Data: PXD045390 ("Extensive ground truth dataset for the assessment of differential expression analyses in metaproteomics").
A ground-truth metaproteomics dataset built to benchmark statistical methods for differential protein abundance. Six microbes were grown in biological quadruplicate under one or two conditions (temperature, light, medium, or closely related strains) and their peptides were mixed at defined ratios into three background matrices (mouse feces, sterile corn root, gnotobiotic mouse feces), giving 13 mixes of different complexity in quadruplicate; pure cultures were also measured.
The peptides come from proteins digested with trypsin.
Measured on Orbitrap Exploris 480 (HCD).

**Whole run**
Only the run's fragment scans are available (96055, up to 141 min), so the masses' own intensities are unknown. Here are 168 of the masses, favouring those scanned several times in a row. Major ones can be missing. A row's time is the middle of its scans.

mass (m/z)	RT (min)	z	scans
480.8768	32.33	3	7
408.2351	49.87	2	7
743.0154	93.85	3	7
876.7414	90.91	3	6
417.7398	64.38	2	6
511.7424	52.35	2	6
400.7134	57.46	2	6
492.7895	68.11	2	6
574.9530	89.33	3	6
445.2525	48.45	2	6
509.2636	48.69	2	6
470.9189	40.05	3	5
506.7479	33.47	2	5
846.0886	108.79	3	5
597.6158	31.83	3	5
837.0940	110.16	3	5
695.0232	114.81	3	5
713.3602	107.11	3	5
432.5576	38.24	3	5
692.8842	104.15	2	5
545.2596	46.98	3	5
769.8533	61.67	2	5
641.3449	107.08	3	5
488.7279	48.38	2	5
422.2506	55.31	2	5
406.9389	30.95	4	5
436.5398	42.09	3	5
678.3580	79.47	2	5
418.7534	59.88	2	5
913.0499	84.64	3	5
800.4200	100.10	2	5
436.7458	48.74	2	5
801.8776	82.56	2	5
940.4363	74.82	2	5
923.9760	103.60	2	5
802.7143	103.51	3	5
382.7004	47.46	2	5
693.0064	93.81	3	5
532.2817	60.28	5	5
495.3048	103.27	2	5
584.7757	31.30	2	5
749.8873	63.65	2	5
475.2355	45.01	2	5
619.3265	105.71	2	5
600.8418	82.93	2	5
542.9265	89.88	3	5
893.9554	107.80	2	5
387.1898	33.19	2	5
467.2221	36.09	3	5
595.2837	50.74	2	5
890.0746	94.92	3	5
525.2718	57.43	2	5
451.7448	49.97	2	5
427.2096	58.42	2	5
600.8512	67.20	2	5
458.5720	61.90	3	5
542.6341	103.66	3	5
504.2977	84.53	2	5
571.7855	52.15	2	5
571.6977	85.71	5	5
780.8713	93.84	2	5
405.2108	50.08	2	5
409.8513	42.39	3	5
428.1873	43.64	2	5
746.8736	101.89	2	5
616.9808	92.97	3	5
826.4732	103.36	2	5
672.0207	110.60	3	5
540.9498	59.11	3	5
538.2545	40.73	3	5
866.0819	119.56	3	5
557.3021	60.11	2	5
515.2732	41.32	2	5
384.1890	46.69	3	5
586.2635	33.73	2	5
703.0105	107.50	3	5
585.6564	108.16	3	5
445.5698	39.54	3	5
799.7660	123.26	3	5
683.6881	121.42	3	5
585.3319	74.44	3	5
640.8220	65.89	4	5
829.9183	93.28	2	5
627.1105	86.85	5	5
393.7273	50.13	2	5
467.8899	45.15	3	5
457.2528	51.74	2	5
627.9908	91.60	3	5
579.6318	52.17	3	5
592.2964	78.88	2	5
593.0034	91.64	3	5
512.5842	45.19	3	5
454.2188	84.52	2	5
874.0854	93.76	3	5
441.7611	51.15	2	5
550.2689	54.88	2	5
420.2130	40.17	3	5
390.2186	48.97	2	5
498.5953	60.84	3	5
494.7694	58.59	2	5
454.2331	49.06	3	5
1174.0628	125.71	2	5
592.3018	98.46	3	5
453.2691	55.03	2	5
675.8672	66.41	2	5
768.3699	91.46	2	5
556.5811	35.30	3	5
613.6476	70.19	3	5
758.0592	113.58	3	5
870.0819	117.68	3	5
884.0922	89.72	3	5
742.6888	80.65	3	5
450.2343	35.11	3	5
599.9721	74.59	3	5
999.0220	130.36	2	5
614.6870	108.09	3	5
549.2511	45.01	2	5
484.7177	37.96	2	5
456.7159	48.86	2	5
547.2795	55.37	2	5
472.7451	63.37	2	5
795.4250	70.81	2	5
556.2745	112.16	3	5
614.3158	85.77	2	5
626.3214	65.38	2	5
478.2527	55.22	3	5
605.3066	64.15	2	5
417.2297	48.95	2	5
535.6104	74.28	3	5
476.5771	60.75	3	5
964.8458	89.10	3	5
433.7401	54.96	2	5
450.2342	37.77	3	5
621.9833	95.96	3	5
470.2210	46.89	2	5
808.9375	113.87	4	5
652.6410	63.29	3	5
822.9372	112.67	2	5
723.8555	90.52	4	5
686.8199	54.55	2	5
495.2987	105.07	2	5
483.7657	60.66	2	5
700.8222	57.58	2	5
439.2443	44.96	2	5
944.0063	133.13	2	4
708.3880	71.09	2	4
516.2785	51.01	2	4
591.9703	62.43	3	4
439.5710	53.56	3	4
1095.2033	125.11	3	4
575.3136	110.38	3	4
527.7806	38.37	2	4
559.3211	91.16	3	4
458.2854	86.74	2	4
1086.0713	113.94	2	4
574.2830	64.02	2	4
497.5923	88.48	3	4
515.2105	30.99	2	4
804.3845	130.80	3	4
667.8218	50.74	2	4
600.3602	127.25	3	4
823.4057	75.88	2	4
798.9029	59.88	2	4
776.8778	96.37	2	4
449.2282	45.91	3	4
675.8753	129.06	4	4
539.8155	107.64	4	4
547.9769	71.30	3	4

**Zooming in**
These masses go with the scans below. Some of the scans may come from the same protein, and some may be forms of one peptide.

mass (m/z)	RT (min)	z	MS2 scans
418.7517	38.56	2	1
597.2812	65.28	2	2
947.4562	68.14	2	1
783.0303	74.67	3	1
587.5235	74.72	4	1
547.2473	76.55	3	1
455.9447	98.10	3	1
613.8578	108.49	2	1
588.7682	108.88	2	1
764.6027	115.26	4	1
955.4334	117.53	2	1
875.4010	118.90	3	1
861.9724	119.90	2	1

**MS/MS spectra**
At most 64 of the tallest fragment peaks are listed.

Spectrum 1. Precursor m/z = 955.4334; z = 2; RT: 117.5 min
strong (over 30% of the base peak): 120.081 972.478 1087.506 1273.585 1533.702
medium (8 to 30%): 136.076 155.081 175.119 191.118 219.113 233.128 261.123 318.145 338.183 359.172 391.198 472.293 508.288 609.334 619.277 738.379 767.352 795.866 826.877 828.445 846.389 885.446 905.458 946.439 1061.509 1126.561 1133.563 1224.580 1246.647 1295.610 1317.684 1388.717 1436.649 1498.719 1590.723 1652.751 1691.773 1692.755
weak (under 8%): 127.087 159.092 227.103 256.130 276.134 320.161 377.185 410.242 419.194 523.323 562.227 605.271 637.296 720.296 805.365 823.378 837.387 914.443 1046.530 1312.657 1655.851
Annotation:
  1087.506 y9
  1273.585 y10
  972.478 y8
  1533.702 y12
  120.081 imm. F
  1590.723 y13
  191.118 a2
  767.352 y12++
  219.113 b2
  738.379 y6
  1436.649 y11
  609.334 y5
  885.446 y7
  233.128 internal PY-CO
  136.076 imm. Y
  508.288 y4
  1691.773 y14
  795.866 y13++
  359.172 b4-H2O
  175.119 y1
  155.081 internal GP
  261.123 internal PY
  318.145 internal GPY
  846.389 y14++
  946.439 precursor-H2O++
  338.183 y2
  562.227 internal PYWD
  837.387 y14-H2O++
  320.161 b3
  637.296 b6
  127.087 internal GP-CO
  823.378 b7
  159.092 imm. W
  377.185 b4
  256.130 internal TGP
  805.365 b7-H2O
  419.194 internal TGPY
Top candidate: AFTGPYWDSFETGLYR
P(correct): 90%
Looks chimeric with: ALAPGLAALSTDVC[Carbamidomethyl]VPISR/2 at m/z 956.02, with b5 410.242, b6 523.323, y9 1046.530, y10 1133.563, y11 1246.647, y12 1317.684, y13 1388.717

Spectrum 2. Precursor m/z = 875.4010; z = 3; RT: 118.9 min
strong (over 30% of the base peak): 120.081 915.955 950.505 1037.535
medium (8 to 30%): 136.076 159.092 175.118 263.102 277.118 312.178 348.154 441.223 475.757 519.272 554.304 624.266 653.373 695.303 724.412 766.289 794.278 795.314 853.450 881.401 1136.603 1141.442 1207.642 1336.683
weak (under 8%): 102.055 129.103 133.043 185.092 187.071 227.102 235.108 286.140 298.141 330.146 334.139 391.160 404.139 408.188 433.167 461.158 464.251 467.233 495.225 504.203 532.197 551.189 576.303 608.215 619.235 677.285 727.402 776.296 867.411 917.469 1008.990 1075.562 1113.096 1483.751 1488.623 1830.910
Annotation:
  1037.535 y9
  950.505 y8
  120.081 imm. F
  915.955 y16++
  1136.603 y10
  263.102 b2
  624.266 internal PSYFE
  695.303 internal PSYFEA
  475.757 y8++
  1207.642 y11
  724.412 y6
  519.272 y9++
  554.304 y4
  312.178 y2
  136.076 imm. Y
  653.373 y5
  1336.683 y12
  348.154 internal PSY
  1141.442 b10
  175.118 y1
  441.223 y3
  853.450 y7
  159.092 imm. W
  277.118 internal FE
  102.055 imm. E
  334.139 b3
  235.108 a2
  185.092 internal PS
  1483.751 y13
  133.043 imm. C(cam)
  227.102 internal PE
  608.215 b6
  551.189 b5
  187.071 internal DA
  391.160 b4
  1008.990 y17++
  298.141 internal PEA
  495.225 internal PSYF
  330.146 internal PSY-H2O
  404.139 internal C[Carbamidomethyl]GW
  1830.910 y16
  461.158 internal GC[Carbamidomethyl]GW
Top candidate: FDAGC[Carbamidomethyl]GWPSYFEAVSPEAVIEHR
P(correct): 99%

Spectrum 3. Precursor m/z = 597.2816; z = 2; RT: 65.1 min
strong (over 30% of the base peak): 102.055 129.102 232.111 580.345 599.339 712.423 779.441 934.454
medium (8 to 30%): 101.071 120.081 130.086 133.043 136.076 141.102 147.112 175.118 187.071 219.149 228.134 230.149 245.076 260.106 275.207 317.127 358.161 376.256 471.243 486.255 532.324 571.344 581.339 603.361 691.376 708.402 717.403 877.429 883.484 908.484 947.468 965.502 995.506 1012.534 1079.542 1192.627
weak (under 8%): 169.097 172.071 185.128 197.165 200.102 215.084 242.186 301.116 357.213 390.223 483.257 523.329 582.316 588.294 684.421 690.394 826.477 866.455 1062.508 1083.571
Annotation:
  934.454 y8
  232.111 a2
  532.324 y4
  717.403 y6
  260.106 b2
  120.081 imm. F
  133.043 a1
  603.361 y5
  877.429 y7
  175.118 y1
  317.127 b3
Top candidate: C[Carbamidomethyl]VGC[Carbamidomethyl]NAPLFR
P(correct): 99%
Looks chimeric with: KLDEILNGEAQGFTKK/3 at m/z 597.66, with y1 147.112, b2 242.186, y2 275.207, b3 357.213, y3 376.256, b4 486.255, y5 580.345, b5 599.339, y6 708.402, b6 712.423, y7 779.441, b8 883.484, y8 908.484, y9 965.502, b9 1012.534, y10 1079.542, b10 1083.571, y11 1192.627

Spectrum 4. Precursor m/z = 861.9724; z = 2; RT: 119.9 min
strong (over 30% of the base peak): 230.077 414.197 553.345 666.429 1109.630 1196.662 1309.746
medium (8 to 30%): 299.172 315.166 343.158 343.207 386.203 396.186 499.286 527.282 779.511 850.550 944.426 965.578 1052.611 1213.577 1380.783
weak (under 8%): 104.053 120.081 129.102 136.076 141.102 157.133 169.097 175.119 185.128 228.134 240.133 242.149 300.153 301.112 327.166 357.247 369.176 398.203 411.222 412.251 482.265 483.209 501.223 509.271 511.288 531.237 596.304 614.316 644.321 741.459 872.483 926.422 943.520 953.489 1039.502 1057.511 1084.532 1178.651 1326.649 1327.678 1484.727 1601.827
Annotation:
  1196.662 y12
  553.345 y5
  1109.630 y11
  414.197 b5
  666.429 y6
  1309.746 y13
  230.077 b3
  343.158 b4
  343.207 y3
  1380.783 y14
  850.550 y8
  315.166 a4
  527.282 b6
  779.511 y7
  1052.611 y10
  965.578 y9
  386.203 a5
  499.286 a6
  944.426 b11
  396.186 b5-H2O
  299.172 internal GGLA
  1057.511 b12
  614.316 b7
  185.128 internal LA
  228.134 internal GGL
  169.097 internal PA
  175.119 y1
  596.304 b7-H2O
  1178.651 y12-H2O
  157.133 internal LA-CO
  926.422 b11-H2O
  242.149 internal GLA
  1039.502 b12-H2O
  300.153 internal DAI
  509.271 b6-H2O
  141.102 internal PA-CO
Top candidate: DGGLALSGSDAILPLPAR
P(correct): 99%

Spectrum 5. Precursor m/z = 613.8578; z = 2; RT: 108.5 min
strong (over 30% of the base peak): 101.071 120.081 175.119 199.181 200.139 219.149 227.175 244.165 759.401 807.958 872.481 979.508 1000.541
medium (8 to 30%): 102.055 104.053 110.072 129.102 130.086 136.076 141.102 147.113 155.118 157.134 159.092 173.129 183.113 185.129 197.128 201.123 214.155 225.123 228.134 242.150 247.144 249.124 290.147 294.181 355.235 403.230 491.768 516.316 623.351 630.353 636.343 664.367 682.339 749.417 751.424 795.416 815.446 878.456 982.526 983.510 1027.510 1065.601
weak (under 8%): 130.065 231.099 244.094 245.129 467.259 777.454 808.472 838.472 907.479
Annotation:
  872.481 y7
  199.181 a2
  759.401 y6
  1000.541 y8
  101.071 imm. Q
  227.175 b2
  175.119 y1
  355.235 b3
  983.510 y8-NH3
  491.768 y8-H2O++
  630.353 y5
  102.055 imm. E
  290.147 y2
  982.526 y8-H2O
  403.230 y3
  516.316 y4
Top candidate: LLQIENLLDR
P(correct): 99%

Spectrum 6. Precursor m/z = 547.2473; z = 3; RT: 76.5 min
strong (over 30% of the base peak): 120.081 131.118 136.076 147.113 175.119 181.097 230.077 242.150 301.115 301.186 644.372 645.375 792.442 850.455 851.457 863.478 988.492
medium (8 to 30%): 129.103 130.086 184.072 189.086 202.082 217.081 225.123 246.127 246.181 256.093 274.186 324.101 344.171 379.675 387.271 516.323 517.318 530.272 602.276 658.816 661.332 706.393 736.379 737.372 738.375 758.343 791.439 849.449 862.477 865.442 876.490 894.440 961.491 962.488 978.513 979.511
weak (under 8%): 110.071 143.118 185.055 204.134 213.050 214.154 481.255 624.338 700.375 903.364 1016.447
Annotation:
  136.076 imm. Y
  301.186 y3
  147.113 y1
  120.081 imm. F
  129.103 y1-H2O
  324.101 b2
  130.086 y1-NH3
  658.816 y12++
  894.440 y8
  602.276 y11++
  110.071 imm. H
  204.134 y2
Top candidate: YC[Carbamidomethyl]IN[Deamidated]GHSMVFEPGK
P(correct): 75%

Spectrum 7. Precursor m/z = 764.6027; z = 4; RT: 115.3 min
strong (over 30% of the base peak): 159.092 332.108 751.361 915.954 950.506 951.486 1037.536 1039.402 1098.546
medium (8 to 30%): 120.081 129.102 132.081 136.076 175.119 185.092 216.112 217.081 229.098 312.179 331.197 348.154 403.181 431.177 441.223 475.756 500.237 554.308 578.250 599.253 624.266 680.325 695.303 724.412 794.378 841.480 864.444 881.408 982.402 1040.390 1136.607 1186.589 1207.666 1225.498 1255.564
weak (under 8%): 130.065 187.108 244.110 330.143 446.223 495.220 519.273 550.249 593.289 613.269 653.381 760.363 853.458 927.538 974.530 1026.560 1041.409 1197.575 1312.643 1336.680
Relative to scan 2, the neutral mass is about 431.20 Da heavier. The peaks in common include that scan's y8, y8++, y9, y9++, y10, y11, y12 and y16++. Shifted by that mass: that scan's b5 to 982.402 (b9 here), b6 to 1039.402 (b10 here).
Annotation:
  159.092 imm. W
  1037.536 y9
  950.506 y8
  915.954 y16++
  1039.402 b10
  695.303 internal PSYFEA
  554.308 y4
  1225.498 b11
  1136.607 y10
  136.076 imm. Y
  475.756 y8++
  441.223 y3
  120.081 imm. F
  624.266 internal PSYFE
  1207.666 y11
  185.092 internal PS
  348.154 internal PSY
  724.412 y6
  216.112 internal GW-CO
  312.179 y2
  175.119 y1
  982.402 b9
  653.381 y5
  1336.680 y12
  330.143 internal PSY-H2O
  244.110 internal GW
  519.273 y9++
  187.108 internal VS
  853.458 y7
Top candidate: SDTKFDAGC[Carbamidomethyl]GWPSYFEAVSPEAVIEHR
P(correct): 99%
Looks chimeric with: TDDVFSIASFDPSK/2 at m/z 764.86, with b2 217.081, y3 331.197, b3 332.108, b4 431.177, y4 446.223, b5 578.250, y6 680.325, y7 751.361, y8 864.444, y9 951.486, y10 1098.546, y12 1312.643

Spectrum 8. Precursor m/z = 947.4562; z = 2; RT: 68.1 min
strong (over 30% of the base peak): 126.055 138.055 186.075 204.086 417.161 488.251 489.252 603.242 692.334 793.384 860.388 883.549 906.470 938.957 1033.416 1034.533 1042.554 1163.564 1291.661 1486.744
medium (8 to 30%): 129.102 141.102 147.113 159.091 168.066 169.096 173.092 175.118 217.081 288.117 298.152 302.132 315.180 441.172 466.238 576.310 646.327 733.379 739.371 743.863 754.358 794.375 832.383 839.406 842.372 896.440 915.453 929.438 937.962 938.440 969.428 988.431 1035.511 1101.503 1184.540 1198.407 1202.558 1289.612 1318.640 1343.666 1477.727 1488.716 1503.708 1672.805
Annotation:
  692.334 y5
  1163.564 y9
  793.384 y6
  1034.533 y8
  1291.661 y10
  906.470 y7
  417.161 b4
  860.388 b7
  938.957 precursor-NH3++
  603.242 b5
  839.406 y13++
  1202.558 b10
  315.180 internal WK
  739.371 y11++
  175.118 y1
  938.440 precursor-H2O++
  1101.503 b9
  1477.727 y11
  988.431 b8
  288.117 b3
  1184.540 b10-H2O
  217.081 b2
  646.327 y10++
  466.238 y3
  159.091 imm. W
  842.372 b7-H2O
  832.383 a7
Top candidate: TDAEWKEQLTPEQYR
P(correct): 99%

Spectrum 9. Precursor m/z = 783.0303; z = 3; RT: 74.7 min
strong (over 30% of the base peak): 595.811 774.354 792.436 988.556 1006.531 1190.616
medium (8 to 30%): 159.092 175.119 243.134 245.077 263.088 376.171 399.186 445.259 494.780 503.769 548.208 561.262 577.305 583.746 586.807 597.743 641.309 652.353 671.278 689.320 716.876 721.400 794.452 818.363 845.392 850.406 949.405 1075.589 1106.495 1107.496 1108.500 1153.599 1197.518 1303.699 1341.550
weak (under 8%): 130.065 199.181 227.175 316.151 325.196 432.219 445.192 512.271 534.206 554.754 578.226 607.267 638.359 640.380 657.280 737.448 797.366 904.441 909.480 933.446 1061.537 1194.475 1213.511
Annotation:
  1006.531 y10
  794.452 y8
  548.208 b10++
  597.743 b11++
  671.278 b12++
  503.769 y10++
  1153.599 y11
  577.305 y11++
  175.119 y1
  1341.550 b12
  909.480 y9
  640.380 y6
  1194.475 b11
Top candidate: C[Carbamidomethyl]GSC[Carbamidomethyl]DAHLGHVFPDGPPPTGLR
P(correct): 90%
Looks chimeric with: APRPAEVAPVSDLED/2 at m/z 783.39, with y2 263.088, b3 325.196, y3 376.171, y5 578.226, b7 721.400, y7 774.354, b8 792.436, y8 845.392, b10 988.556, b11 1075.589, b12 1190.616, b13 1303.699

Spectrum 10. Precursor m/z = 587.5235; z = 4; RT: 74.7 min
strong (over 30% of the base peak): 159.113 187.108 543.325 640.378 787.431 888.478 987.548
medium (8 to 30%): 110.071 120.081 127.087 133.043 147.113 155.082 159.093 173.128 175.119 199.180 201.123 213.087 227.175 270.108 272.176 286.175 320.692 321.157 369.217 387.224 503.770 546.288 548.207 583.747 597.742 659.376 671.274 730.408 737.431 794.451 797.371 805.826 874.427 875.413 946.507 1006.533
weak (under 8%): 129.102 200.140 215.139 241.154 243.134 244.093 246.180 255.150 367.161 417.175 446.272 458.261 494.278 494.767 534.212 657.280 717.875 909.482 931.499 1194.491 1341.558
The same neutral mass as scan 9, at another charge and at about the same time. The peaks in common include that scan's b12, b12++, y1, y6, y8, y9, y10 and y10++.
Annotation:
  640.378 y6
  543.325 y5
  270.108 internal PDG
  548.207 b10++
  120.081 imm. F
  369.217 y7++
  794.451 y8
  597.742 b11++
  805.826 b15++
  1006.533 y10
  671.274 b12++
  110.071 imm. H
  175.119 y1
  320.692 y6++
  737.431 y7
  503.770 y10++
  133.043 a1
  909.482 y9
  1341.558 b12
  367.161 internal PDGP
  446.272 y4
  494.767 y10-H2O++
  417.175 internal FPDG
Top candidate: C[Carbamidomethyl]GSC[Carbamidomethyl]DAHLGHVFPDGPPPTGLR
P(correct): 90%
Looks chimeric with: SVVTGALEIER/2 at m/z 587.33, with b2 187.108, b3 286.175, b4 387.224, y4 546.288, y5 659.376, y6 730.408, y7 787.431, y8 888.478, y9 987.548

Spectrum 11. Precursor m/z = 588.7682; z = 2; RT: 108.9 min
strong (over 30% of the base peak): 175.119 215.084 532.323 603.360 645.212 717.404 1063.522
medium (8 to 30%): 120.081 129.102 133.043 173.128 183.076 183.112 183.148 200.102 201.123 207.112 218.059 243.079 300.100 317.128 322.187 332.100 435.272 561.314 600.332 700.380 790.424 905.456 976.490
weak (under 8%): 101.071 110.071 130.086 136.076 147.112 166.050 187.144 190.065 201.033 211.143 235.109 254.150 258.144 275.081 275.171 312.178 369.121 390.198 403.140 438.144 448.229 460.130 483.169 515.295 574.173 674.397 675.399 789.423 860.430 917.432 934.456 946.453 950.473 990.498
Relative to scan 3, the neutral mass is about 17.03 Da lighter. The peaks in common include that scan's y1, y4, y5, y6 and y8. Shifted by that mass: that scan's b2 to 243.079, b3 to 300.100.
Annotation:
  532.323 y4
  717.404 y6
  603.360 y5
  215.084 a2
  645.212 b6
  175.119 y1
  133.043 imm. C(cam)
  317.128 internal VGC[Carbamidomethyl]
  120.081 imm. F
  300.100 b3
  243.079 b2
  322.187 y2
  700.380 y6-NH3
  183.148 internal PL-CO
  218.059 internal GC[Carbamidomethyl]
  435.272 y3
  332.100 internal GC[Carbamidomethyl]N
  934.456 y8
  275.081 internal C[Carbamidomethyl]N
  515.295 y4-NH3
  211.143 internal PL
  190.065 internal GC[Carbamidomethyl]-CO
  460.130 b4
  917.432 y8-NH3
  403.140 internal GC[Carbamidomethyl]NA
  574.173 b5
Top candidate: C[Pyro-carbamidomethyl]VGC[Carbamidomethyl]NAPLFR
P(correct): 75%

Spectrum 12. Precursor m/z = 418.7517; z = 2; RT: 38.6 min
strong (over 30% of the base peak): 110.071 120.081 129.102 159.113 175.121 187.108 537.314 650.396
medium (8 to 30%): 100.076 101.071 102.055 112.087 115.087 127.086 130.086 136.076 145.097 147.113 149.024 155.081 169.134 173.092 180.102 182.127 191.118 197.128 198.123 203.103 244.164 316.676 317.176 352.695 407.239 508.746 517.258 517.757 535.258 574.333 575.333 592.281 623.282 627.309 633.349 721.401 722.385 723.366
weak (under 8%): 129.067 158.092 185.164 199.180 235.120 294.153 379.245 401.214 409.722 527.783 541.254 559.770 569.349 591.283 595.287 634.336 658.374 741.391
Annotation:
  159.113 a2
  650.396 y6
  129.102 y1-H2O
  110.071 imm. H
  537.314 y5
  187.108 b2
  575.333 b6-H2O
  130.086 y1-NH3
  147.113 y1
  407.239 internal LGVH
  244.164 y2
Top candidate: SVLGVHPK
P(correct): 55%

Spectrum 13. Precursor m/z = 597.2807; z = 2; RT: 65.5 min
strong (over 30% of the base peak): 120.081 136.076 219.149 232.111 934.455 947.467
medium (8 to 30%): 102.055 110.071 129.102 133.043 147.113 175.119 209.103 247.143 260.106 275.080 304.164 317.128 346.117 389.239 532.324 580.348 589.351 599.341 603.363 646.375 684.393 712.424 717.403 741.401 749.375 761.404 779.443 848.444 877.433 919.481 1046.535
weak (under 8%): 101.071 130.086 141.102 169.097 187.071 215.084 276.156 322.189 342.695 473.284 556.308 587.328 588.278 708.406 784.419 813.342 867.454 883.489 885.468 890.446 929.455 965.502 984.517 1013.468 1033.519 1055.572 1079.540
Same precursor as scan 3 and at about the same time. Recurring here: scan 3's b2, b3, y1, y4, y5, y6, y7 and y8.
Annotation:
  934.455 y8
  232.111 a2
  120.081 imm. F
  532.324 y4
  260.106 b2
  133.043 a1
  717.403 y6
  175.119 y1
  877.433 y7
  346.117 internal C[Carbamidomethyl]NA
  603.363 y5
  317.128 b3
  1033.519 y9
  322.189 y2
  588.278 precursor-H2O++
Top candidate: C[Carbamidomethyl]VGC[Carbamidomethyl]NAPLFR
P(correct): 99%
Looks chimeric with: FVGEDGTVIEK/2 at m/z 597.31, with y1 147.113, b2 247.143, y2 276.156, b3 304.164, y3 389.239, y5 589.351, y6 646.375, y7 761.404, y8 890.446, y9 947.467, y10 1046.535

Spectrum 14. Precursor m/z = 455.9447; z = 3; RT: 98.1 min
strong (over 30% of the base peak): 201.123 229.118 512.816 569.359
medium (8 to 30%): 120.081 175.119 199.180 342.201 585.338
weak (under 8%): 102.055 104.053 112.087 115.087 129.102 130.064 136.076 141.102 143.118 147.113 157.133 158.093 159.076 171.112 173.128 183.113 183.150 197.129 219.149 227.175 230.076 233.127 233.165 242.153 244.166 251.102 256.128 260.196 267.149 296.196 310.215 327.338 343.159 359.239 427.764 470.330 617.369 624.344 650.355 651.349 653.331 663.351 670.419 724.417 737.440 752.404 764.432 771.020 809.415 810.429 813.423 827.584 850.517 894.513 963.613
Annotation:
  201.123 a2
  512.816 y9++
  569.359 y10++
  229.118 b2
  175.119 y1
  342.201 b3
  199.180 internal LI-CO
  585.338 y5
  359.239 y3
  227.175 internal LI
  158.093 y1-NH3
  143.118 internal LG-CO
  724.417 y6-NH3
  894.513 y8-NH3
  171.112 internal LG
  102.055 imm. E
  112.087 imm. R-NH3
  427.764 y7++
Top candidate: DLILGIRPEALR
P(correct): 85%

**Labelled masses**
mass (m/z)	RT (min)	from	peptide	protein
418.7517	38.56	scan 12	SVLGVHPK (uncertain)	ATP-binding component of ABC transporter (Q1MCM6), if the peptide is right
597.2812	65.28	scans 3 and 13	C[Carbamidomethyl]VGC[Carbamidomethyl]NAPLFR	msrB1
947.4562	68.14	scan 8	TDAEWKEQLTPEQYR	msrB1
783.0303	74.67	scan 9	C[Carbamidomethyl]GSC[Carbamidomethyl]DAHLGHVFPDGPPPTGLR	msrB1
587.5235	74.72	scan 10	C[Carbamidomethyl]GSC[Carbamidomethyl]DAHLGHVFPDGPPPTGLR	msrB1
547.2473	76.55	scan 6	YC[Carbamidomethyl]IN[Deamidated]GHSMVFEPGK (uncertain)	msrB1, if the peptide is right
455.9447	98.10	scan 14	DLILGIRPEALR	ATP-binding component of ABC transporter (Q1MCM6)
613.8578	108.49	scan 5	LLQIENLLDR	ATP-binding component of ABC transporter (Q1MCM6)
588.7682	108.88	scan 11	C[Pyro-carbamidomethyl]VGC[Carbamidomethyl]NAPLFR (uncertain)	msrB1, if the peptide is right
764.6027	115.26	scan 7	SDTKFDAGC[Carbamidomethyl]GWPSYFEAVSPEAVIEHR	msrB1
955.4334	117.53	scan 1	AFTGPYWDSFETGLYR	msrB1
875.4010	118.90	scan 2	FDAGC[Carbamidomethyl]GWPSYFEAVSPEAVIEHR	msrB1
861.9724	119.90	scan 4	DGGLALSGSDAILPLPAR	ATP-binding component of ABC transporter (Q1MCM6)

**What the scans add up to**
- Scans 1, 2, 3, 7, 8, 9, 10 and 13: 6 peptides of Peptide methionine sulfoxide reductase MsrB (msrB1, Q1MJJ3, Rhizobium johnstonii). These scans cover residues 13-27, 37-89 and 102-123 of its 137 residues. Scans 6 and 11 may belong here too.
- Scans 4, 5 and 14: 3 peptides of ATP-binding component of ABC transporter (RL3814, Q1MCM6, Rhizobium johnstonii). These scans cover residues 120-129, 248-265 and 275-286 of its 357 residues. Scan 12 may belong here too.